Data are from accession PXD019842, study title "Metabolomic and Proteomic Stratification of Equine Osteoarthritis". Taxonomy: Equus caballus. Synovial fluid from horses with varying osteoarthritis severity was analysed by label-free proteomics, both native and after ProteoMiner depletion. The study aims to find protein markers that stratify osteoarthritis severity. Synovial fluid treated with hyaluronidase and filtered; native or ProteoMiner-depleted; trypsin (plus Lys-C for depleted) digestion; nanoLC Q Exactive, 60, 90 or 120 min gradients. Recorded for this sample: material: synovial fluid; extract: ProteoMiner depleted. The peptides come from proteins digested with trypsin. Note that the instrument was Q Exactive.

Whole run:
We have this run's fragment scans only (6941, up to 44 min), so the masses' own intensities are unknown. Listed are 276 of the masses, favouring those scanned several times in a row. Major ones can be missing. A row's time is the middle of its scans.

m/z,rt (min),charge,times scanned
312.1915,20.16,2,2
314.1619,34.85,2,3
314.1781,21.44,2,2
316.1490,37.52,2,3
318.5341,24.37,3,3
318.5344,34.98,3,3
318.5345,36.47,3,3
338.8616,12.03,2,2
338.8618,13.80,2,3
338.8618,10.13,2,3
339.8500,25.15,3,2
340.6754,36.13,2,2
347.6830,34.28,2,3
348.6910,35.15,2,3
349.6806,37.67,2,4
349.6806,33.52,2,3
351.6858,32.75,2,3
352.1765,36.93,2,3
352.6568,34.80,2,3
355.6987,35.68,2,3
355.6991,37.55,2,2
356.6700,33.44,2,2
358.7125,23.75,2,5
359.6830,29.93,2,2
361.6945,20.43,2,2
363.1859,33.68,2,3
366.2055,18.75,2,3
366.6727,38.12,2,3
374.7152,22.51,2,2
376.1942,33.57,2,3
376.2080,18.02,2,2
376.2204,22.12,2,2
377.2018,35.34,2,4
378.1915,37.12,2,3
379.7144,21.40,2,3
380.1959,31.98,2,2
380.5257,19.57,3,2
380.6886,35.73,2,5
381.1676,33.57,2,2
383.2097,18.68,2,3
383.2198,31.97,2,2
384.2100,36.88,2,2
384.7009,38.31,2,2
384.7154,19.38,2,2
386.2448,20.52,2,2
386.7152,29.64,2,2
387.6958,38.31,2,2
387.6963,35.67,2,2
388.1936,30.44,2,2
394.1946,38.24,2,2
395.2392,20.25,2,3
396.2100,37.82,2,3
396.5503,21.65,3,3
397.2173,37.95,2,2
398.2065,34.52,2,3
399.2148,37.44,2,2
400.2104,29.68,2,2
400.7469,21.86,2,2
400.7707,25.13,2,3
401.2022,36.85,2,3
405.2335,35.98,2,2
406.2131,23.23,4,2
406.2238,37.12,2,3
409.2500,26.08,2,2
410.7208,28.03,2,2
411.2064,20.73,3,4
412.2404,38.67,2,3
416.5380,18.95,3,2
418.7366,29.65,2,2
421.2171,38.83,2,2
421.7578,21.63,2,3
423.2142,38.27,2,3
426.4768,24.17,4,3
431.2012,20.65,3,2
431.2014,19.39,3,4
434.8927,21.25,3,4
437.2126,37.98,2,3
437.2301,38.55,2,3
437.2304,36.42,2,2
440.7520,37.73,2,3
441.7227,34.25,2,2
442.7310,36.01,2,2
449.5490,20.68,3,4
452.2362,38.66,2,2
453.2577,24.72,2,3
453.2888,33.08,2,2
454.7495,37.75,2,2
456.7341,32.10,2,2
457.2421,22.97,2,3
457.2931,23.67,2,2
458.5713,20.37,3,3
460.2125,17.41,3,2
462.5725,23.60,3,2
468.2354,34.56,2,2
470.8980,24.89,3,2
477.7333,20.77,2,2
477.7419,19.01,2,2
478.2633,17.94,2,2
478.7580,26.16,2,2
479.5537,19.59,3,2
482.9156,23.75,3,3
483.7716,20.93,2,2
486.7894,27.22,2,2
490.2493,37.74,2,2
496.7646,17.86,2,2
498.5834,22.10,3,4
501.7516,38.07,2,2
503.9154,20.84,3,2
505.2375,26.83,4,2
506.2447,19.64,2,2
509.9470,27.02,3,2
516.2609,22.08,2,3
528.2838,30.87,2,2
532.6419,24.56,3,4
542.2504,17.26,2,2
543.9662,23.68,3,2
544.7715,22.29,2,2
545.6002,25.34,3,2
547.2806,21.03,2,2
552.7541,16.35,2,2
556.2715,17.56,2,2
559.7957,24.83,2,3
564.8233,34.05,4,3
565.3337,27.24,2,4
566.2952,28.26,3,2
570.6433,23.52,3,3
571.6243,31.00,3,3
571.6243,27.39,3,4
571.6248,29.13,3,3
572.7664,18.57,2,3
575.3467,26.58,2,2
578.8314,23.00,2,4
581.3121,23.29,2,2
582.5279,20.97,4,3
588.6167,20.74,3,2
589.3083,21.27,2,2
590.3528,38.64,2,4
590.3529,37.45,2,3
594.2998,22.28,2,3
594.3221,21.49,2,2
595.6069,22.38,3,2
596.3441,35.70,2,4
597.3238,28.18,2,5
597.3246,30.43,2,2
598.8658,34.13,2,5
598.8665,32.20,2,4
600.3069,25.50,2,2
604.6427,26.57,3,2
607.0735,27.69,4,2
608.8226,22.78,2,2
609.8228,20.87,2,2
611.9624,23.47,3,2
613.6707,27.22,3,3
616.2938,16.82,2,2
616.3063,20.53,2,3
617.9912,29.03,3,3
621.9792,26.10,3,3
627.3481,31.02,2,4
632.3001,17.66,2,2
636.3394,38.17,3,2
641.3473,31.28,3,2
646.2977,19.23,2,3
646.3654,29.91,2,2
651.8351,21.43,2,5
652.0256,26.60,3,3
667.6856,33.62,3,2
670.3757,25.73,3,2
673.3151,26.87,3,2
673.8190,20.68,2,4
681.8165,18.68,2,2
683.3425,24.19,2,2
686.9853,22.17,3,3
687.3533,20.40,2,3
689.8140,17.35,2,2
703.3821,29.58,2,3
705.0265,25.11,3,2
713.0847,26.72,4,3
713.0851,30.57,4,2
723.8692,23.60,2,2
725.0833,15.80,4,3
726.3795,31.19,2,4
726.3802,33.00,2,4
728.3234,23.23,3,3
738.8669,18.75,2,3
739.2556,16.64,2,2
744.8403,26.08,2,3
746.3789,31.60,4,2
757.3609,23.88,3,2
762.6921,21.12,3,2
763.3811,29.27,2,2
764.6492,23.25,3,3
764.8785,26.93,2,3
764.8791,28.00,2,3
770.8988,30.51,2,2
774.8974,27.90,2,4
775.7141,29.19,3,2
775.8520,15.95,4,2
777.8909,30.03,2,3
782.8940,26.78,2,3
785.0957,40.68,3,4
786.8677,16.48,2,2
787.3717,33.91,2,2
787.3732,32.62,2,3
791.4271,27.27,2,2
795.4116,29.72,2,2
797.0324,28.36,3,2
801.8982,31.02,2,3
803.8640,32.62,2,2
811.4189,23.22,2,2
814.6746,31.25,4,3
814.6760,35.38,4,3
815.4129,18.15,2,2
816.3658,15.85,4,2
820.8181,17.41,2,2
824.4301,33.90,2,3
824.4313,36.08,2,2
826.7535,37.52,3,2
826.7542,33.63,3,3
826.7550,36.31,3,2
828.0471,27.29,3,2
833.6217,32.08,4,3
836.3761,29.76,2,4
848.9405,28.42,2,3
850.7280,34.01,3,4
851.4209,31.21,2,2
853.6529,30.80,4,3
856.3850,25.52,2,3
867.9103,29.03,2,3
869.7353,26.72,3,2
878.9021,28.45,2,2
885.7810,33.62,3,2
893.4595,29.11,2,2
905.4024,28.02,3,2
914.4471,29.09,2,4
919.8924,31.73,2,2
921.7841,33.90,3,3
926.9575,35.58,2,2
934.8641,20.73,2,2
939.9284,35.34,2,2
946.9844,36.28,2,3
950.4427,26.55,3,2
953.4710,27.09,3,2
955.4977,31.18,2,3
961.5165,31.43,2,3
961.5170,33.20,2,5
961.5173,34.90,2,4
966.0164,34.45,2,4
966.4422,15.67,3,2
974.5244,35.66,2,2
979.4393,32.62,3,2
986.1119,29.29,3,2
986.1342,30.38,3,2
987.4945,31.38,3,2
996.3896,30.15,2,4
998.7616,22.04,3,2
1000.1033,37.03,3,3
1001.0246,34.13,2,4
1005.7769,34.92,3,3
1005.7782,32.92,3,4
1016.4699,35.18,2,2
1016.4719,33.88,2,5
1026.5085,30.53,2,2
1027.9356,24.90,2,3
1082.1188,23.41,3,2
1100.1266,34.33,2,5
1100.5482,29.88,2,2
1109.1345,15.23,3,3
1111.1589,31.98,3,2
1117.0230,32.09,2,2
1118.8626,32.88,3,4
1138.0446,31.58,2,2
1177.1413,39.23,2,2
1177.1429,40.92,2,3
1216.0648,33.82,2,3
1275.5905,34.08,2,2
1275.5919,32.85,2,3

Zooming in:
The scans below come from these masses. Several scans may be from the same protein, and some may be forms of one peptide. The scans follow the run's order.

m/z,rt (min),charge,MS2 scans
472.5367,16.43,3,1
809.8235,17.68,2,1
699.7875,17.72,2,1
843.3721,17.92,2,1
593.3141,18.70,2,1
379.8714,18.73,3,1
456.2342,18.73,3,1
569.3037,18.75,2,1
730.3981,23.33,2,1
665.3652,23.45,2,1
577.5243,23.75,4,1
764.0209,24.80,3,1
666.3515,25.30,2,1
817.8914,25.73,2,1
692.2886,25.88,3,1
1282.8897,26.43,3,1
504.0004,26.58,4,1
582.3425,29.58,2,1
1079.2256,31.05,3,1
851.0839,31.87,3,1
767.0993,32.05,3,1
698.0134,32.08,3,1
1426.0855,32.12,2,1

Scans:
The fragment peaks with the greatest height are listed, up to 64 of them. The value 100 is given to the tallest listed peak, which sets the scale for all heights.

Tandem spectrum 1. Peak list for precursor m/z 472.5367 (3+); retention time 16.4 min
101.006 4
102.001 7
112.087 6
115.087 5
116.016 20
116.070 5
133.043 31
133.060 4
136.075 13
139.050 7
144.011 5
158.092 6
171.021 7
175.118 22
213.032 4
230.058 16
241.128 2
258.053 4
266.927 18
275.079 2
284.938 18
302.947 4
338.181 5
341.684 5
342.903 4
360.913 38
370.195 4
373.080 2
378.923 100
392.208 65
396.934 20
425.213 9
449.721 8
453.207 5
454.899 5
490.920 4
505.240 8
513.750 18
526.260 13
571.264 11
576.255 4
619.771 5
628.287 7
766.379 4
Best hit: C[Carbamidomethyl]NDQDTRTSYR
Posterior probability: 0.99
From: Fibronectin (FN1, Q28377)
Assigned peaks:
- 392.208: y6++
- 133.043: a1
- 175.118: y1
- 513.750: y8++
- 136.075: immonium Y
- 526.260: y4
- 571.264: y9++
- 425.213: y3
- 449.721: y7++
- 505.240: y8-NH3++
- 628.287: y10++
- 112.087: immonium R-NH3
- 158.092: y1-NH3
- 338.181: y2
- 619.771: y10-NH3++
- 341.684: y5++
- 258.053: b2-NH3
- 766.379: y6-NH3
- 373.080: b3-NH3
- 275.079: b2

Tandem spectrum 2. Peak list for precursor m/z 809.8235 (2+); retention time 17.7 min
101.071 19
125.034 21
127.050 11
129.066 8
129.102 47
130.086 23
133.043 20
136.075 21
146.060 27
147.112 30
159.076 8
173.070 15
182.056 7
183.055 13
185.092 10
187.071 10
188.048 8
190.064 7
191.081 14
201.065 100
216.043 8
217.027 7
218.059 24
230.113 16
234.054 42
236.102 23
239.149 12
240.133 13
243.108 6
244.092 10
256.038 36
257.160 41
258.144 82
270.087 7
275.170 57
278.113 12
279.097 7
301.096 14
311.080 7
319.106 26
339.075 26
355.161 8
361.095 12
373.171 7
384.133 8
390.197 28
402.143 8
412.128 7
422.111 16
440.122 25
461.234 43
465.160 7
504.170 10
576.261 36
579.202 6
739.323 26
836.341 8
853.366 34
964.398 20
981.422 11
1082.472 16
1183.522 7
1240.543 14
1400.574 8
Best hit: W[Dioxidation]C[Carbamidomethyl]GTTQNYDADQK
Posterior probability: 0.90
From: Fibronectin (FN1, Q28377)
Assigned peaks:
- 258.144: y2-NH3
- 275.170: y2
- 129.102: y1-H2O
- 461.234: y4
- 257.160: y2-H2O
- 576.261: y5
- 853.366: y7
- 147.112: y1
- 390.197: y3
- 319.106: C[Carbamidomethyl]GT internal
- 739.323: y6
- 130.086: y1-NH3
- 136.075: immonium Y
- 133.043: immonium C(cam)
- 964.398: y8-NH3
- 101.071: immonium Q
- 1082.472: y9
- 301.096: C[Carbamidomethyl]GT-H2O internal
- 191.081: a1
- 1240.543: y11
- 361.095: b2-H2O
- 981.422: y8
- 1400.574: y12
- 836.341: y7-NH3
- 1183.522: y10
- 465.160: YDAD internal
- 373.171: y3-NH3

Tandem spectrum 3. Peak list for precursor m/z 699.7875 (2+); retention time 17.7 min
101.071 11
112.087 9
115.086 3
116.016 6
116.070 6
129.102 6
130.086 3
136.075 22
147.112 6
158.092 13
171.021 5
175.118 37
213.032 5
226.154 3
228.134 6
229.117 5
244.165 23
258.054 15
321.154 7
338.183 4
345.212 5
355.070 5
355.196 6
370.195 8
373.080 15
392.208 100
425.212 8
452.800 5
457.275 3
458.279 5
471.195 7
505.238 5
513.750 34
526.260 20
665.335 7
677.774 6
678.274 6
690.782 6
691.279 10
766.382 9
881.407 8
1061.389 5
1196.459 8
Compared with scan 1, this peptide measures about 17.03 Da lighter. The peaks in common include that scan's y1, y2, y3, y4, y6++ and y8++. Moved by the same mass: scan 1's b2 to 258.054.
Best hit: C[Carbamidomethyl]N[Ammonia-loss]DQDTRTSYR
Posterior probability: 0.75
From: Fibronectin (FN1, Q28377), if the peptide is right
Assigned peaks:
- 392.208: y6++
- 175.118: y1
- 513.750: y8++
- 136.075: immonium Y
- 526.260: y4
- 373.080: b3
- 258.054: b2
- 158.092: y1-NH3
- 101.071: immonium Q
- 691.279: precursor-NH3++
- 112.087: immonium R-NH3
- 766.382: y6-NH3
- 881.407: y7-NH3
- 425.212: y3
- 321.154: y2-NH3
- 665.335: y5-NH3
- 690.782: precursor-H2O++
- 1061.389: b9
- 355.070: b3-H2O
- 505.238: y8-NH3++
- 338.183: y2

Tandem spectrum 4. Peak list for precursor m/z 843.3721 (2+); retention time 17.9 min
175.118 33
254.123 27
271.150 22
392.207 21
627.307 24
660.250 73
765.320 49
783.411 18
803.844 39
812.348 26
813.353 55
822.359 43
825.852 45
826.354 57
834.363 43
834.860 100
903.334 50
Best hit: NRC[Carbamidomethyl]NDQDTRTSYR
Posterior probability: 0.90
From: Fibronectin (FN1, Q28377)
Assigned peaks:
- 834.860: precursor-NH3++
- 660.250: b5
- 903.334: b7
- 834.363: precursor-H2O++
- 175.118: y1
- 254.123: b2-NH3
- 271.150: b2
- 392.207: y6++
- 783.411: y6

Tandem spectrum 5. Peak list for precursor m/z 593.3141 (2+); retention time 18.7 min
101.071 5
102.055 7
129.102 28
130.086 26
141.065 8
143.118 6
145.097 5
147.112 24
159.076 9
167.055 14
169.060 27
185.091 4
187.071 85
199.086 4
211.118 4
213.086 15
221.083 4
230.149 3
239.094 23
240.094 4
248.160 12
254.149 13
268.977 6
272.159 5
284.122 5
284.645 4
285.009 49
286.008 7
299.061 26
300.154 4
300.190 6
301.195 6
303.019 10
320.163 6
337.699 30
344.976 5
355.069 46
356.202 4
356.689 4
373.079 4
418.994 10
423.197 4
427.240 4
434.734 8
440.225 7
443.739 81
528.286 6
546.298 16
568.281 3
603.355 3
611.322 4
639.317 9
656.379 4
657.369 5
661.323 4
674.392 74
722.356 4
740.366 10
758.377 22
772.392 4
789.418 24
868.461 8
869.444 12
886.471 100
Best hit: EGIPDARQATK
Posterior probability: 0.99
From: Complement C3 (C3, A0A9L0RG95)
Assigned peaks:
- 886.471: y8
- 187.071: b2
- 443.739: y8++
- 674.392: y6
- 337.699: y6++
- 129.102: y1-H2O
- 169.060: b2-H2O
- 130.086: y1-NH3
- 147.112: y1
- 789.418: y7
- 213.086: PD internal
- 248.160: y2
- 869.444: y8-NH3
- 639.317: PDARQA internal
- 159.076: a2
- 868.461: y8-H2O
- 434.734: y8-H2O++
- 440.225: PDAR internal
- 102.055: a1
- 657.369: y6-NH3
- 101.071: immonium Q
- 272.159: a3
- 284.122: PDA internal
- 656.379: y6-H2O
- 427.240: ARQA internal
- 300.154: b3
- 185.091: PD-CO internal
- 772.392: y7-NH3
- 356.202: ARQ internal
- 603.355: y5
- 568.281: PDARQ internal
- 230.149: y2-H2O

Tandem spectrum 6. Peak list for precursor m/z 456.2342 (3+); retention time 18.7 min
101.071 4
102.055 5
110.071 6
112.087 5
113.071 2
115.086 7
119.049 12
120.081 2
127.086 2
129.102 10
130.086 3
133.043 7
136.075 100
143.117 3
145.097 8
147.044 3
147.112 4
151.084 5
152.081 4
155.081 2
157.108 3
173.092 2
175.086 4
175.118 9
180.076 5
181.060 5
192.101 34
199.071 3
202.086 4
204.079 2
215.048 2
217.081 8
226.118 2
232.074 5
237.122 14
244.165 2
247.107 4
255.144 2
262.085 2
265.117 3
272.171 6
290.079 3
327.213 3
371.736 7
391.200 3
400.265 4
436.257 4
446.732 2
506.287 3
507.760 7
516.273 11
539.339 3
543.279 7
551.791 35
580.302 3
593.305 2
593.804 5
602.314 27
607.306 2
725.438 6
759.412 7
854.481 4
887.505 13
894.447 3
Best hit: YTAC[Carbamidomethyl]ESVRKPR
Posterior probability: 0.99
From: Prothrombin (F2, F7BFJ1)
Assigned peaks:
- 136.075: immonium Y
- 551.791: y9++
- 602.314: y10++
- 237.122: a2
- 516.273: y8++
- 175.118: y1
- 217.081: ES internal
- 145.097: TA-CO internal
- 133.043: immonium C(cam)
- 371.736: y6++
- 507.760: y8-NH3++
- 543.279: y9-NH3++
- 272.171: y2
- 725.438: y6-NH3
- 112.087: immonium R-NH3
- 102.055: immonium E
- 593.804: y10-NH3++
- 232.074: AC[Carbamidomethyl] internal
- 854.481: y7-NH3
- 400.265: y3
- 436.257: y7++
- 247.107: b2-H2O
- 539.339: y4-NH3
- 290.079: C[Carbamidomethyl]E internal
- 265.117: b2
- 199.071: ES-H2O internal
- 157.108: y1-H2O
- 255.144: y2-NH3
- 173.092: TA internal
- 593.305: y10-H2O++
- 155.081: TA-H2O internal
- 204.079: AC[Carbamidomethyl]-CO internal
- 262.085: C[Carbamidomethyl]E-CO internal

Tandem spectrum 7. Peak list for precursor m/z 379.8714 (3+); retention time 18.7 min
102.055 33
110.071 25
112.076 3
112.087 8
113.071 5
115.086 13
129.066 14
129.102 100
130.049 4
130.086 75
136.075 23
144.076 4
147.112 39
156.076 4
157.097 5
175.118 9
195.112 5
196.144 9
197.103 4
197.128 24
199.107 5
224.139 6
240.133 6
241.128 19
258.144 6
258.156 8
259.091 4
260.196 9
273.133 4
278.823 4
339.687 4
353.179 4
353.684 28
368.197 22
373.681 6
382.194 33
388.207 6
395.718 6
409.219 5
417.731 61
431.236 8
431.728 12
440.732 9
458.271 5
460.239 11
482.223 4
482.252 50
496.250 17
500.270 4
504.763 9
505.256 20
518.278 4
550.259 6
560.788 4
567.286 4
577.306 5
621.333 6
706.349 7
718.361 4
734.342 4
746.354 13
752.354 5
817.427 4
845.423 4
Best hit: TRYERGVEK
Posterior probability: 0.99
From: Prothrombin (F2, F7BFJ1)
Assigned peaks:
- 129.102: y1-H2O
- 130.086: y1-NH3
- 147.112: y1
- 102.055: immonium E
- 382.194: b6++
- 353.684: b5++
- 136.075: immonium Y
- 241.128: b2-NH3
- 496.250: b8++
- 746.354: b6-NH3
- 431.728: b7++
- 440.732: y7++
- 112.087: immonium R-NH3
- 258.156: b2
- 550.259: b4
- 373.681: b6-NH3++
- 258.144: y2-H2O
- 845.423: b7-NH3

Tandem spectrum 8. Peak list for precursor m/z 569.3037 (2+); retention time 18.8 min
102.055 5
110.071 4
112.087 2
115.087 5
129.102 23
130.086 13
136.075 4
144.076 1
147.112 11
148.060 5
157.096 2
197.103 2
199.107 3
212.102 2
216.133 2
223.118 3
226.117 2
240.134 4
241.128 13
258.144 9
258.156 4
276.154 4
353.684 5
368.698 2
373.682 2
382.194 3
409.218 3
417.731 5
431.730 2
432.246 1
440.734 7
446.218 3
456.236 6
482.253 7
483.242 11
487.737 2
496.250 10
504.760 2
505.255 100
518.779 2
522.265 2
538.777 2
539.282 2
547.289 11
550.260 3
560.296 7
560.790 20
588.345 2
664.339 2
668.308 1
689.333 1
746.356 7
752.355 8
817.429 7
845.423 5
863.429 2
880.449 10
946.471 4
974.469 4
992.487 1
The same neutral mass as scan 7, in a different charge state and at about the same time. Shared peaks include that scan's b2, b4, b5++, b6++, b7++, b8++ and y1.
Best hit: TRYERGVEK
Posterior probability: 0.99
From: Prothrombin (F2, F7BFJ1)
Assigned peaks:
- 129.102: y1-H2O
- 560.790: precursor-NH3++
- 241.128: b2-NH3
- 130.086: y1-NH3
- 147.112: y1
- 496.250: b8++
- 880.449: y7
- 258.144: y2-H2O
- 746.356: b6-NH3
- 560.296: precursor-H2O++
- 102.055: immonium E
- 845.423: b7-NH3
- 353.684: b5++
- 276.154: y2
- 136.075: immonium Y
- 258.156: b2
- 974.469: b8-NH3
- 550.260: b4
- 382.194: b6++
- 863.429: y7-NH3
- 373.682: b6-NH3++
- 518.779: y8++
- 522.265: a4
- 487.737: b8-NH3++
- 588.345: y5
- 112.087: immonium R-NH3
- 431.730: b7++
- 689.333: b5-NH3
- 432.246: y4

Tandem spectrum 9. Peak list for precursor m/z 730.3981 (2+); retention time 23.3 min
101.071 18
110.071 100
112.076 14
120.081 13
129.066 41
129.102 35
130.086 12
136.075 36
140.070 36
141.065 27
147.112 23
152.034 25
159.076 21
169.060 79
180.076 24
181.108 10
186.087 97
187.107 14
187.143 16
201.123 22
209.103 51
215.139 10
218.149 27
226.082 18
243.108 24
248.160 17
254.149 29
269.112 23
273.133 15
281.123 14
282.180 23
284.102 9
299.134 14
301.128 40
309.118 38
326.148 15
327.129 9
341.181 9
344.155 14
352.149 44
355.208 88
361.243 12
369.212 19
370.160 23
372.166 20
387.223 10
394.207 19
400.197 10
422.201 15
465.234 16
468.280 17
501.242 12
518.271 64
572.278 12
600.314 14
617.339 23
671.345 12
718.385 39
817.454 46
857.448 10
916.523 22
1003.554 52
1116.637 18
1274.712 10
Best hit: GQGTLSVVTVYHAK
Posterior probability: 0.99
From: Complement C3 (C3, A0A9L0RG95)
Assigned peaks:
- 110.071: immonium H
- 186.087: b2
- 355.208: y3
- 169.060: b2-NH3
- 518.271: y4
- 1003.554: y9
- 209.103: HA internal
- 817.454: y7
- 301.128: YH internal
- 718.385: y6
- 136.075: immonium Y
- 129.102: y1-H2O
- 141.065: GT-H2O internal
- 218.149: y2
- 243.108: b3
- 147.112: y1
- 617.339: y5
- 201.123: y2-NH3
- 916.523: y8
- 159.076: GT internal
- 372.166: YHA internal
- 1116.637: y10
- 226.082: b3-NH3
- 101.071: immonium Q
- 187.143: TL-CO internal
- 273.133: YH-CO internal
- 326.148: b4-H2O
- 344.155: b4
- 187.107: SV internal
- 600.314: y5-NH3
- 130.086: y1-NH3
- 501.242: y4-NH3
- 387.223: SVVT internal
- 1274.712: y12
- 181.108: HA-CO internal
- 400.197: VYH internal
- 215.139: TL internal
- 327.129: b4-NH3

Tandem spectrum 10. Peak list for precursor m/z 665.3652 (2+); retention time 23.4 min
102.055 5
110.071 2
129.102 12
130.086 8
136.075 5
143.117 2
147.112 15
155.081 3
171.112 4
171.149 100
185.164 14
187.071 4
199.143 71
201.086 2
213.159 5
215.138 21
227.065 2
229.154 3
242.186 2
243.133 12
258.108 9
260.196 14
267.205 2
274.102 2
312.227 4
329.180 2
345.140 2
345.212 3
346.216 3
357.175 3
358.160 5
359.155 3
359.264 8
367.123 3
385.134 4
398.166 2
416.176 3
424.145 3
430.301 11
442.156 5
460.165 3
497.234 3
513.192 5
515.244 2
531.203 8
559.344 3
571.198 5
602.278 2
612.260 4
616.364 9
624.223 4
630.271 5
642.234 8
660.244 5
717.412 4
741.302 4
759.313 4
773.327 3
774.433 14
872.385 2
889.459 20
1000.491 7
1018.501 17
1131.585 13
Best hit: VVIEDGTGEAVLK
Posterior probability: 0.99
From: Complement C3 (C3, A0A9L0RG95)
Assigned peaks:
- 171.149: a2
- 199.143: b2
- 215.138: IE-CO internal
- 889.459: y9
- 1018.501: y10
- 147.112: y1
- 774.433: y8
- 260.196: y2
- 185.164: VI-CO internal
- 1131.585: y11
- 129.102: y1-H2O
- 243.133: IE internal
- 430.301: y4
- 258.108: GEA internal
- 616.364: y6
- 359.264: y3
- 130.086: y1-NH3
- 1000.491: y10-H2O
- 102.055: immonium E
- 213.159: VI internal
- 358.160: IED internal
- 187.071: GE internal
- 312.227: b3
- 171.112: AV internal
- 717.412: y7
- 357.175: GEAV internal
- 559.344: y5
- 359.155: TGEA internal
- 345.140: GTGE internal
- 143.117: AV-CO internal
- 201.086: EA internal
- 242.186: y2-H2O
- 274.102: DGT internal

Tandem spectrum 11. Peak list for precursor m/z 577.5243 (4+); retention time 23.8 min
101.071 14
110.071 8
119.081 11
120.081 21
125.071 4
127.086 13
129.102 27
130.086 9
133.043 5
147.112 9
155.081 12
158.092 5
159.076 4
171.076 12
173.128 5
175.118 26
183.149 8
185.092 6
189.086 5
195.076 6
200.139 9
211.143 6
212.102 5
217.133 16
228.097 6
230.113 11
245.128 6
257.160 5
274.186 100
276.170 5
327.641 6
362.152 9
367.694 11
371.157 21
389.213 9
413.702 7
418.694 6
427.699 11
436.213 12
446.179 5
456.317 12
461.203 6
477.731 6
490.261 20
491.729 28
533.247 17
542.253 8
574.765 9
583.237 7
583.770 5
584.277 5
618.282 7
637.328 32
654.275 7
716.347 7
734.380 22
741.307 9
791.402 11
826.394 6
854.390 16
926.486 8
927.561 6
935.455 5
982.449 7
Best hit: C[Carbamidomethyl]ERHASLQTTSTGSGPFTDVR
Posterior probability: 0.99
From: Fibronectin (FN1, Q28377)
Assigned peaks:
- 274.186: y2
- 637.328: y5
- 491.729: b8++
- 175.118: y1
- 734.380: y6
- 371.157: b6++
- 120.081: immonium F
- 490.261: y4
- 533.247: b9-H2O++
- 217.133: PF-CO internal
- 854.390: b7
- 101.071: immonium Q
- 127.086: GP-CO internal
- 155.081: GP internal
- 171.076: TS-H2O internal
- 230.113: QT internal
- 791.402: y7
- 427.699: b7++
- 367.694: y6++
- 741.307: b6
- 389.213: y3
- 362.152: b6-H2O++
- 542.253: b9++
- 110.071: immonium H
- 654.275: b5
- 982.449: b8
- 716.347: y20+++
- 583.237: b4
- 245.128: PF internal
- 418.694: b7-H2O++
- 826.394: a7
- 327.641: b5++
- 461.203: PFTD internal
- 935.455: y9
- 212.102: QT-H2O internal
- 133.043: a1
- 158.092: y1-NH3
- 584.277: b10-H2O++ iso1
- 189.086: TS internal
- 583.770: b10-H2O++
- 446.179: b3
- 257.160: y2-NH3
- 159.076: AS internal

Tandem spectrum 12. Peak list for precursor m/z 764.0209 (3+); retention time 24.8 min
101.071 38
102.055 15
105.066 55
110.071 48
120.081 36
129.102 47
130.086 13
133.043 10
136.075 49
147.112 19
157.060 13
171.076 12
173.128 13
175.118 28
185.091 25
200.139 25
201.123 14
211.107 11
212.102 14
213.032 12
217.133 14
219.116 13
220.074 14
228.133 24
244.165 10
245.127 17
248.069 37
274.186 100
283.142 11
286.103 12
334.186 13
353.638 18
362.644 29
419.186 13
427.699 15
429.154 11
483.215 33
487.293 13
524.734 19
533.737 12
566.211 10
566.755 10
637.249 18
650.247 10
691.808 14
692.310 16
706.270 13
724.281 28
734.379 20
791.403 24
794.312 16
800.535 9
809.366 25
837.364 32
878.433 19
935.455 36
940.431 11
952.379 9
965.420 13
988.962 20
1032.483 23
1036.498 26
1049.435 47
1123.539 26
Compared with scan 11, this peptide measures about 17.03 Da lighter. The peaks in common include that scan's y1, y2, y6, y7 and y9. Shifted by that mass, divided by the ion's charge: that scan's b3 to 429.154, b4 to 566.211, b5 to 637.249, b6 to 724.281, b6++ to 362.644.
Best hit: C[Pyro-carbamidomethyl]ERHASLQTTSTGSGPFTDVR
Posterior probability: 0.70
From: Fibronectin (FN1, Q28377), if the peptide is right
Assigned peaks:
- 274.186: y2
- 110.071: immonium H
- 1049.435: b9-NH3
- 101.071: immonium Q
- 120.081: immonium F
- 935.455: y9
- 483.215: b8++
- 837.364: b7
- 362.644: b6++
- 724.281: b6
- 175.118: y1
- 1036.498: y10
- 1123.539: y11
- 809.366: a7
- 791.403: y7
- 734.379: y6
- 524.734: b9-H2O++
- 878.433: y8
- 353.638: b6-H2O++
- 637.249: b5
- 245.127: PF internal
- 102.055: immonium E
- 201.123: SL internal
- 217.133: PF-CO internal
- 965.420: b8
- 419.186: b7++
- 706.270: b6-H2O
- 173.128: SL-CO internal
- 533.737: b9++
- 429.154: b3
- 566.211: b4

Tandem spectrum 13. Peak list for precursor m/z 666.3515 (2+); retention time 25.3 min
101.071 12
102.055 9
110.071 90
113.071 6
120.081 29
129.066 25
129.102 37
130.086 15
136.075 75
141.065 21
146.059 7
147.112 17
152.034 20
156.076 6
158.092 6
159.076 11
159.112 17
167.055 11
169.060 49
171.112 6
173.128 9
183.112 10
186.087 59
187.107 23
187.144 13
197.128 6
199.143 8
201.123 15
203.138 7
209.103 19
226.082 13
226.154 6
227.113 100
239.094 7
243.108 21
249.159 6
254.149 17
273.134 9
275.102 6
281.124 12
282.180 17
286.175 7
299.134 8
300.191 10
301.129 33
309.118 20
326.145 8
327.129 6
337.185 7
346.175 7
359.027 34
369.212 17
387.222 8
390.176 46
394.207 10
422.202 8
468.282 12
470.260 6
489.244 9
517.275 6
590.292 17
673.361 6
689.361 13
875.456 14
Relative to scan 9, this peptide measures about 128.09 Da lighter. The peaks in common include scan 9's b2 and b3. Moved by the same mass: that scan's y3 to 227.113 (y2 here), y4 to 390.176 (y3 here), y5 to 489.244 (y4 here), y6 to 590.292 (y5 here), y7 to 689.361 (y6 here).
Best hit: GQGTLSVVTVYHA
Posterior probability: 0.99
From: Complement C3 (C3, A0A9L0RG95)
Assigned peaks:
- 227.113: y2
- 110.071: immonium H
- 136.075: immonium Y
- 186.087: b2
- 169.060: b2-NH3
- 390.176: y3
- 301.129: YH internal
- 187.107: SV internal
- 141.065: GT-H2O internal
- 243.108: b3
- 209.103: y2-H2O
- 159.112: SV-CO internal
- 590.292: y5
- 282.180: LSV-H2O internal
- 201.123: LS internal
- 875.456: y8
- 689.361: y6
- 226.082: b3-NH3
- 101.071: immonium Q
- 159.076: GT internal
- 183.112: LS-H2O internal
- 300.191: LSV internal
- 173.128: LS-CO internal
- 273.134: YH-CO internal
- 489.244: y4
- 326.145: b4-H2O
- 387.222: SVVT internal
- 199.143: VV internal
- 286.175: SVV internal
- 327.129: b4-NH3
- 158.092: a2

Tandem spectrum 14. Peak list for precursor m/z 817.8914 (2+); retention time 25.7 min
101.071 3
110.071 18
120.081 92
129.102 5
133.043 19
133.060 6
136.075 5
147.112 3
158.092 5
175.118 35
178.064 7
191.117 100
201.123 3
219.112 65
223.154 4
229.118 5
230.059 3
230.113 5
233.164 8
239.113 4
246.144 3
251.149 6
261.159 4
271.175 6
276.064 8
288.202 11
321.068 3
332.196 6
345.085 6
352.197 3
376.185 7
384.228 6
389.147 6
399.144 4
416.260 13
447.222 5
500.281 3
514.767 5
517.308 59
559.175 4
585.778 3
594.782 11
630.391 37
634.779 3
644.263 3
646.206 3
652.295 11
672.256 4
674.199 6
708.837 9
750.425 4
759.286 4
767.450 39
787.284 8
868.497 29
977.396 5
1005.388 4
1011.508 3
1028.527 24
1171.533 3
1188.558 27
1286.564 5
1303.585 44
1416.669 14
Best hit: AFLDC[Carbamidomethyl]C[Carbamidomethyl]THITQLR
Posterior probability: 0.99
From: Complement C3 (C3, A0A9L0RG95)
Assigned peaks:
- 191.117: a2
- 120.081: immonium F
- 219.112: b2
- 517.308: y4
- 1303.585: y10
- 767.450: y6
- 630.391: y5
- 175.118: y1
- 868.497: y7
- 1188.558: y9
- 1028.527: y8
- 133.043: immonium C(cam)
- 110.071: immonium H
- 1416.669: y11
- 416.260: y3
- 288.202: y2
- 594.782: y9++
- 652.295: y10++
- 708.837: y11++
- 276.064: DC[Carbamidomethyl] internal
- 233.164: FL-CO internal
- 376.185: FLD internal
- 389.147: LDC[Carbamidomethyl] internal
- 332.196: b3
- 384.228: y6++
- 271.175: y2-NH3
- 251.149: HI internal
- 229.118: LD internal
- 230.113: TQ internal
- 158.092: y1-NH3
- 1286.564: y10-NH3
- 447.222: b4
- 977.396: a8
- 514.767: y8++
- 261.159: FL internal
- 750.425: y6-NH3
- 239.113: TH internal
- 559.175: C[Carbamidomethyl]C[Carbamidomethyl]TH internal
- 399.144: C[Carbamidomethyl]TH internal
- 223.154: HI-CO internal
- 1005.388: b8
- 1171.533: y9-NH3
- 321.068: C[Carbamidomethyl]C[Carbamidomethyl] internal
- 201.123: LD-CO internal
- 352.197: THI internal
- 585.778: y9-H2O++
- 1011.508: y8-NH3
- 500.281: y4-NH3
- 101.071: immonium Q

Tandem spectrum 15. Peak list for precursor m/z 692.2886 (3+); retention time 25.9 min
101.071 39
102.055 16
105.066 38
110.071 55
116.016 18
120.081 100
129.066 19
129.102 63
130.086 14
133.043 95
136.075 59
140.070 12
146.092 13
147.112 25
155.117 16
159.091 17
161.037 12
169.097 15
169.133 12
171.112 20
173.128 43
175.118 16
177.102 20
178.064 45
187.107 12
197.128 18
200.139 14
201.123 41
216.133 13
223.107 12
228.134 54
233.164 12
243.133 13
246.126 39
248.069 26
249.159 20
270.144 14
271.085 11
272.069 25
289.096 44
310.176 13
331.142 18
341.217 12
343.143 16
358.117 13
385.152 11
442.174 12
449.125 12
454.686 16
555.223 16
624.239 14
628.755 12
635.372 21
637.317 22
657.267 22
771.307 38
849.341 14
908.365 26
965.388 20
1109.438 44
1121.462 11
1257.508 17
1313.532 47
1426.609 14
Best hit: LSC[Carbamidomethyl]QC[Carbamidomethyl]LGFGSGHFRC[Carbamidomethyl]DSS
Posterior probability: 0.99
From: Fibronectin (FN1, Q28377)
Assigned peaks:
- 120.081: immonium F
- 133.043: immonium C(cam)
- 110.071: immonium H
- 1313.532: y12
- 1109.438: y10
- 173.128: a2
- 201.123: b2
- 101.071: immonium Q
- 771.307: y6
- 908.365: y7
- 657.267: y12++
- 965.388: y8
- 331.142: C[Carbamidomethyl]LG internal
- 454.686: y7++
- 343.143: b3-H2O
- 555.223: y10++
- 1426.609: y13
- 849.341: y15-NH3++
- 624.239: y5
- 628.755: y11++
- 449.125: C[Carbamidomethyl]QC[Carbamidomethyl] internal

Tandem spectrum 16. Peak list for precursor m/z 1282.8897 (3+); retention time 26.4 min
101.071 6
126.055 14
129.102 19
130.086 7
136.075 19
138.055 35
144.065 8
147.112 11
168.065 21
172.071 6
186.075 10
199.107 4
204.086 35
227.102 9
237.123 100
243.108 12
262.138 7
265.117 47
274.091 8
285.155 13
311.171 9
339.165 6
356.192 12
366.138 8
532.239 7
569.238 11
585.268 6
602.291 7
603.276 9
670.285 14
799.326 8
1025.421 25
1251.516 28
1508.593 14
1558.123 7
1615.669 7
Best hit: TYLGNALVC[Carbamidomethyl]TC[Carbamidomethyl]YGGSRGFNC[Carbamidomethyl]ESKPEPEETC[Carbamidomethyl]FDK
Posterior probability: 0.90
From: Fibronectin (FN1, Q28377)
Assigned peaks:
- 237.123: a2
- 265.117: b2
- 1251.516: y10
- 1025.421: y8
- 129.102: y1-H2O
- 136.075: immonium Y
- 670.285: y5
- 285.155: LGN internal
- 356.192: LGNA internal
- 243.108: GNA internal
- 569.238: y4
- 147.112: y1
- 227.102: PE internal
- 603.276: b6-NH3
- 799.326: y6
- 532.239: b5-NH3
- 602.291: b6-H2O
- 262.138: y2
- 130.086: y1-NH3
- 172.071: GN internal
- 199.107: PE-CO internal

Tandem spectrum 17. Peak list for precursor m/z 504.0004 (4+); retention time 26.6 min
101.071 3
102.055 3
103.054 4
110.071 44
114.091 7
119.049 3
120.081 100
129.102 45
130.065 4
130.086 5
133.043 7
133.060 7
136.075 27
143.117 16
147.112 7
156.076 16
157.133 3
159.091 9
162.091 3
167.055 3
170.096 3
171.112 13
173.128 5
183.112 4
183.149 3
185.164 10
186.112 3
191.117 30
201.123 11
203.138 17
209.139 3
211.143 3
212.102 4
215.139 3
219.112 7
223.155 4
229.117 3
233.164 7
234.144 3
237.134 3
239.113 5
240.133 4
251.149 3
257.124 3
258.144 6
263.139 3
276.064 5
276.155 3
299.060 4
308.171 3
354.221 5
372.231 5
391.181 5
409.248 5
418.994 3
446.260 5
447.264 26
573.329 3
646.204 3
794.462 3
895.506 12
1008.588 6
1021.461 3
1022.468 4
Relative to scan 14, the neutral mass is about 378.20 Da heavier. The peaks in common include that scan's b2. Shifted by that mass, divided by the ion's charge: that scan's y3 to 794.462 (y6 here), y4 to 895.506 (y7 here), y5 to 1008.588 (y8 here), y6++ to 573.329 (y9++ here).
Best hit: AFLDC[Carbamidomethyl]C[Carbamidomethyl]THITQLRLQH
Posterior probability: 0.90
From: Complement C3 (C3, A0A9L0RG95)
Assigned peaks:
- 120.081: immonium F
- 110.071: immonium H
- 191.117: a2
- 156.076: y1
- 895.506: y7
- 133.043: immonium C(cam)
- 219.112: b2
- 1008.588: y8
- 101.071: immonium Q
- 573.329: y9++
- 794.462: y6

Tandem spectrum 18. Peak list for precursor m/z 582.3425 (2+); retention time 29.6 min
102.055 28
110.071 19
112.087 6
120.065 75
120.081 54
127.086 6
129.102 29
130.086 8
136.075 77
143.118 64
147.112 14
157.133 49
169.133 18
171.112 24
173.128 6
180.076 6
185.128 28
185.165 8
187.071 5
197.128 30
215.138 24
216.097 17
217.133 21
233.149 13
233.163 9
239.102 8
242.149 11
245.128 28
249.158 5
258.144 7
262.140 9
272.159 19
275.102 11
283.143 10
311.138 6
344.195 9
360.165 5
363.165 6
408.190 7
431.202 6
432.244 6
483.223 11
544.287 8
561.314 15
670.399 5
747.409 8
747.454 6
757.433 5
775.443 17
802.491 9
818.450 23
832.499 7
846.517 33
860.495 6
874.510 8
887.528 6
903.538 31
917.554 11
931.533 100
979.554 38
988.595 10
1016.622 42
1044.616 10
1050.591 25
Best hit: IAGYRLTVGLT
Posterior probability: 0.99
From: Fibronectin (FN1, Q28377)
Assigned peaks:
- 931.533: b9
- 136.075: immonium Y
- 120.065: y1
- 143.118: GL-CO internal
- 157.133: a2
- 1016.622: a10
- 979.554: y9
- 846.517: a8
- 903.538: a9
- 185.128: b2
- 102.055: y1-H2O
- 1050.591: y10
- 215.138: y2-H2O
- 171.112: GL internal
- 272.159: y3-H2O
- 775.443: b7
- 561.314: b5
- 233.149: y2
- 242.149: b3
- 1044.616: b10
- 874.510: b8
- 544.287: b5-NH3
- 258.144: TVG internal
- 747.454: a7
- 112.087: immonium R-NH3
- 757.433: b7-H2O

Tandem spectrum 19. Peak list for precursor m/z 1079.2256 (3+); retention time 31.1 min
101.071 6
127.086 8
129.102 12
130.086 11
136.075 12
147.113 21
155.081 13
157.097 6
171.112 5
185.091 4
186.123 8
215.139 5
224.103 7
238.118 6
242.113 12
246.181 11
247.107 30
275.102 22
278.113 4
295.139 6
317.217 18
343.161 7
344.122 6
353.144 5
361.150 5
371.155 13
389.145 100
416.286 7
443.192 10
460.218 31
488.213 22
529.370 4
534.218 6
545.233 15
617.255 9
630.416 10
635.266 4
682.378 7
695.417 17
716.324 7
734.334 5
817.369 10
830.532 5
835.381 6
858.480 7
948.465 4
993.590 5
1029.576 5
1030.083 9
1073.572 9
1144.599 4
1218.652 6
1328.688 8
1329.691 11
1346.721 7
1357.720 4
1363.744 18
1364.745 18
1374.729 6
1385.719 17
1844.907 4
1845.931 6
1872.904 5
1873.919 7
Best hit: [Gln->pyro-Glu]-QYNVGPSASQYPLRSLQPGSEYTVTLVAVK
Posterior probability: 0.99
From: Fibronectin (FN1, Q28377)
Assigned peaks:
- 389.145: b3
- 460.218: a4
- 247.107: a2
- 275.102: b2
- 488.213: b4
- 147.113: y1
- 1364.745: y13 iso1
- 317.217: y3
- 1363.744: y13
- 695.417: PLRSLQ internal
- 545.233: b5
- 155.081: GP internal
- 371.155: PGSE internal
- 136.075: immonium Y
- 129.102: y1-H2O
- 242.113: GPS internal
- 130.086: y1-NH3
- 246.181: y2
- 630.416: y6
- 1030.083: y19++ iso1
- 127.086: GP-CO internal
- 682.378: y13++
- 1346.721: y13-NH3
- 1873.919: b17 iso1
- 416.286: y4
- 343.161: PSAS internal
- 224.103: GPS-H2O internal
- 1374.729: y26++
- 101.071: immonium Q
- 1218.652: y22++
- 534.218: PGSEY internal
- 157.097: VG internal
- 361.150: a3
- 1029.576: y19++
- 171.112: VA internal
- 830.532: y8
- 215.139: TL internal
- 993.590: y9
- 1872.904: b17
- 529.370: y5
- 185.091: PS internal
- 635.266: PGSEYT internal
- 278.113: YN internal

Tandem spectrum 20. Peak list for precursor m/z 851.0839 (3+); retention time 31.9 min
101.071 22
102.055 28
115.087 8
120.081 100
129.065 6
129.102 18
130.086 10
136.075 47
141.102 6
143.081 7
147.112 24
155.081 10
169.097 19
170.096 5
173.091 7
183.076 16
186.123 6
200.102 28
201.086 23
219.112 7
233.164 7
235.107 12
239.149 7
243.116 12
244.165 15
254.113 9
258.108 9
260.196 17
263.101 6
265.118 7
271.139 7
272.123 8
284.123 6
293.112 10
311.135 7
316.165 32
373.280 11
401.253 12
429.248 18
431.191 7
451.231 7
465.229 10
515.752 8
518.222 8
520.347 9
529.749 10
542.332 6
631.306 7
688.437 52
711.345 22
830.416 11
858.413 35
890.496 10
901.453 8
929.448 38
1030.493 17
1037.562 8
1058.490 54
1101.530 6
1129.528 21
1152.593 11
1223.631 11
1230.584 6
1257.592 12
Best hit: VREYYFAEAQAADFSDPAFILK
Posterior probability: 0.99
From: Serpin family D member 1 (SERPIND1, F7BM31)
Assigned peaks:
- 120.081: b2-NH3++
- 1058.490: b8
- 688.437: y6
- 136.075: immonium Y
- 929.448: b7
- 858.413: b6
- 316.165: PAF internal
- 102.055: immonium E
- 200.102: AQ internal
- 147.112: y1
- 201.086: AE internal
- 101.071: immonium Q
- 711.345: b5
- 1129.528: b9
- 169.097: PA internal
- 429.248: PAFI internal
- 129.102: y1-H2O
- 260.196: y2
- 1030.493: a8
- 183.076: AE-H2O internal
- 1257.592: b10
- 235.107: FS internal
- 373.280: y3
- 1223.631: y11
- 1152.593: y10
- 830.416: a6
- 465.229: b7++
- 130.086: y1-NH3
- 890.496: y8
- 293.112: EY internal
- 529.749: b8++
- 258.108: AAD internal
- 520.347: y4
- 254.113: AEA-H2O internal
- 901.453: a7
- 1037.562: y9
- 272.123: AEA internal
- 115.087: AA-CO internal
- 219.112: FA internal
- 265.118: EY-CO internal
- 271.139: AQA internal
- 239.149: b2-NH3
- 173.091: AE-CO internal
- 143.081: AA internal
- 431.191: DPAF internal
- 1101.530: a9
- 284.123: DPA internal
- 141.102: PA-CO internal
- 263.101: DF internal
- 542.332: PAFIL internal

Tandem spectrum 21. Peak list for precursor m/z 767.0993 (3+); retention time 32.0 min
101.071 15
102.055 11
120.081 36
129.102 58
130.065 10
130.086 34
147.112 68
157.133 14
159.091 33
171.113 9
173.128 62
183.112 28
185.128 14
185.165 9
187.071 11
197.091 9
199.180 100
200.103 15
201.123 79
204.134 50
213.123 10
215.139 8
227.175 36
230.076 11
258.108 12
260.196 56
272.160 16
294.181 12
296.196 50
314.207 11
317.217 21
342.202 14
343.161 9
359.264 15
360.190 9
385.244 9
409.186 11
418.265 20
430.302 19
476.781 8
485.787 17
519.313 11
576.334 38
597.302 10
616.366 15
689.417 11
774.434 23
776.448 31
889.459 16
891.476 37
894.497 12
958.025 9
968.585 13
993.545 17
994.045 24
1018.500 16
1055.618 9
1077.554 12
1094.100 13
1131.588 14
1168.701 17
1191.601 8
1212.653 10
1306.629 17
Against scan 10, the neutral mass is about 969.56 Da heavier. The peaks in common include that scan's y2, y3, y4, y6, y8, y9, y10 and y11. Shifted by that mass: that scan's b2 to 1168.701 (b11 here).
Best hit: ISLAQSLTRVVIEDGTGEAVLK
Posterior probability: 0.99
From: Complement C3 (C3, A0A9L0RG95)
Assigned peaks:
- 201.123: b2
- 147.112: y1
- 173.128: a2
- 129.102: y1-H2O
- 260.196: y2
- 296.196: b3-H2O
- 130.086: y1-NH3
- 183.112: b2-H2O
- 994.045: y19++ iso1
- 774.434: y8
- 430.302: y4
- 485.787: b9++
- 1168.701: b11
- 993.545: y19++
- 272.160: SLA internal
- 889.459: y9
- 1018.500: y10
- 359.264: y3
- 616.366: y6
- 200.103: AQ internal
- 101.071: immonium Q
- 185.128: LA internal
- 1131.588: y11
- 157.133: LA-CO internal
- 258.108: GEA internal
- 314.207: b3
- 187.071: GE internal
- 102.055: immonium E
- 1212.653: y12-H2O
- 958.025: y18++
- 171.113: AV internal
- 385.244: b4
- 476.781: b9-H2O++
- 215.139: LT internal
Probably co-isolated: LLDNWDSLGTTLGK, charge 2, m/z 766.90; its peaks: y2 204.134, b2 227.175, y3 317.217, b3 342.202, y4 418.265, y5 519.313, y6 576.334, y7 689.417, y8 776.448, y9 891.476, y10 1077.554, y11 1191.601, y12 1306.629

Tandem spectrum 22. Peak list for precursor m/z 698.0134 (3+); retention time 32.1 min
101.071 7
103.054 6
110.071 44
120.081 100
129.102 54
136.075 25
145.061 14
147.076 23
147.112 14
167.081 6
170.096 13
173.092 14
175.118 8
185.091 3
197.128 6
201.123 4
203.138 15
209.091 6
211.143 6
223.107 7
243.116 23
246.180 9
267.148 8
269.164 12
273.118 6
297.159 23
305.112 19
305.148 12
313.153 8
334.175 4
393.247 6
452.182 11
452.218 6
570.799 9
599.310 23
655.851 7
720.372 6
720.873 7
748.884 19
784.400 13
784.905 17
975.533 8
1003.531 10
Best hit: WRYPSLSLHGIEGAFSGSGA
Posterior probability: 0.90
From: Cytosolic non-specific dipeptidase (CNDP2, F7B5P1)
Assigned peaks:
- 120.081: immonium F
- 110.071: immonium H
- 136.075: immonium Y
- 599.310: b10++
- 147.076: y2
- 748.884: b13++
- 784.905: b14++ iso1
- 145.061: SG internal
- 784.400: b14++
- 1003.531: b8
- 570.799: b9++
- 975.533: a8
- 655.851: b11++
- 720.873: b12++ iso1
- 720.372: b12++
- 167.081: PS-H2O internal
- 273.118: y4-H2O
- 201.123: SL internal
- 185.091: PS internal

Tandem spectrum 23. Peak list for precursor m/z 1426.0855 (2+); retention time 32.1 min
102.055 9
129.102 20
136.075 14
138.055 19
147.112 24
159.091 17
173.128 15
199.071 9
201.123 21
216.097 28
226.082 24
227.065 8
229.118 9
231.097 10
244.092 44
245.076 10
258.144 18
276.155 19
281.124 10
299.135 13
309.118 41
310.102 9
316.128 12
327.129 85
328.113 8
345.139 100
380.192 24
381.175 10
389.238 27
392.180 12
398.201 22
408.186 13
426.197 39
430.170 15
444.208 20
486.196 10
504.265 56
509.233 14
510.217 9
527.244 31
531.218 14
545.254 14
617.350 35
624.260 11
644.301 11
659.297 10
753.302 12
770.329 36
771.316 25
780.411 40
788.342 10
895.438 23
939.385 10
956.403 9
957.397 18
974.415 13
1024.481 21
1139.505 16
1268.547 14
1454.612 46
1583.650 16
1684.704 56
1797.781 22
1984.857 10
Best hit: ENTVTNEWIT[Phospho]EGEEDEDYLDLEK
Posterior probability: 0.85
From: Serpin family D member 1 (SERPIND1, F7BM31)
Assigned peaks:
- 345.139: b3
- 327.129: b3-H2O
- 504.265: y4
- 244.092: b2
- 780.411: y6
- 426.197: b4-H2O
- 770.329: b7-H2O
- 617.350: y5
- 527.244: b5-H2O
- 216.097: a2
- 389.238: y3
- 771.316: b7-NH3
- 147.112: y1
- 226.082: b2-H2O
- 895.438: y7
- 201.123: TV internal
- 1024.481: y8
- 129.102: y1-H2O
- 444.208: b4
- 276.155: y2
- 258.144: y2-H2O
- 957.397: b8-NH3
- 159.091: immonium W
- 1139.505: y9
- 430.170: NEW internal
- 173.128: TV-CO internal
- 531.218: TNEW internal
- 545.254: b5
- 1268.547: y10
- 136.075: immonium Y
- 974.415: b8
- 316.128: EW internal
- 392.180: DYL internal
- 939.385: y15++
- 788.342: b7
- 659.297: b6
- 245.076: ED internal
- 229.118: LD internal
- 102.055: a1
- 956.403: b8-H2O
- 227.065: b2-NH3
- 328.113: b3-NH3

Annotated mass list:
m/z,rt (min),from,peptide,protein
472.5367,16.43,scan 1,C[Carbamidomethyl]NDQDTRTSYR,FN1
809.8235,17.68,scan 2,W[Dioxidation]C[Carbamidomethyl]GTTQNYDADQK,FN1
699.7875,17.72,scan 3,C[Carbamidomethyl]N[Ammonia-loss]DQDTRTSYR (uncertain),"FN1, if the peptide is right"
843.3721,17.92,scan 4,NRC[Carbamidomethyl]NDQDTRTSYR,FN1
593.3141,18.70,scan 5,EGIPDARQATK,Complement C3 (A0A9L0RG95)
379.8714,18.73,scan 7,TRYERGVEK,Prothrombin (F7BFJ1)
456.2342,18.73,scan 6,YTAC[Carbamidomethyl]ESVRKPR,Prothrombin (F7BFJ1)
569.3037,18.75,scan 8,TRYERGVEK,Prothrombin (F7BFJ1)
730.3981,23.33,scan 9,GQGTLSVVTVYHAK,Complement C3 (A0A9L0RG95)
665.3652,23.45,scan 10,VVIEDGTGEAVLK,Complement C3 (A0A9L0RG95)
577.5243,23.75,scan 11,C[Carbamidomethyl]ERHASLQTTSTGSGPFTDVR,FN1
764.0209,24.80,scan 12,C[Pyro-carbamidomethyl]ERHASLQTTSTGSGPFTDVR (uncertain),"FN1, if the peptide is right"
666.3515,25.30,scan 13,GQGTLSVVTVYHA,Complement C3 (A0A9L0RG95)
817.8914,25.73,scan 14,AFLDC[Carbamidomethyl]C[Carbamidomethyl]THITQLR,Complement C3 (A0A9L0RG95)
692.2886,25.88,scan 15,LSC[Carbamidomethyl]QC[Carbamidomethyl]LGFGSGHFRC[Carbamidomethyl]DSS,FN1
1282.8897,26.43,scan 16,TYLGNALVC[Carbamidomethyl]TC[Carbamidomethyl]YGGSRGFNC[Carbamidomethyl]ESKPEPEETC[Carbamidomethyl]FDK,FN1
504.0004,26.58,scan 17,AFLDC[Carbamidomethyl]C[Carbamidomethyl]THITQLRLQH,Complement C3 (A0A9L0RG95)
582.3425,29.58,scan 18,IAGYRLTVGLT,FN1
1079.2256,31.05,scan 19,[Gln->pyro-Glu]-QYNVGPSASQYPLRSLQPGSEYTVTLVAVK,FN1
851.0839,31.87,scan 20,VREYYFAEAQAADFSDPAFILK,SERPIND1
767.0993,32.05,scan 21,ISLAQSLTRVVIEDGTGEAVLK,Complement C3 (A0A9L0RG95)
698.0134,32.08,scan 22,WRYPSLSLHGIEGAFSGSGA,CNDP2
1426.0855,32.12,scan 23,ENTVTNEWIT[Phospho]EGEEDEDYLDLEK,SERPIND1

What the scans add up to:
- Scans 1, 2, 4, 11, 15, 16, 18 and 19: 8 peptides of Fibronectin (FN1, Q28377). These scans cover residues 68-100, 229-241, 270-290, 445-457, 1024-1034, 1041-1070 and 2322-2339 of its 2477 residues. Scans 3 and 12 may belong here too.
- Scans 5, 9, 10, 13, 14, 17 and 21: 7 peptides of Complement C3 (C3, A0A9L0RG95). These scans cover residues 355-376, 501-511, 796-811 and 1411-1424 of its 1736 residues.
- Scans 6, 7 and 8: 2 peptides of Prothrombin (F2, F7BFJ1). These scans cover residues 88-98 and 432-440 of its 622 residues.
- Scans 20 and 23: 2 peptides of Serpin family D member 1 (SERPIND1, F7BM31). These scans cover residues 61-83 and 237-258 of its 496 residues.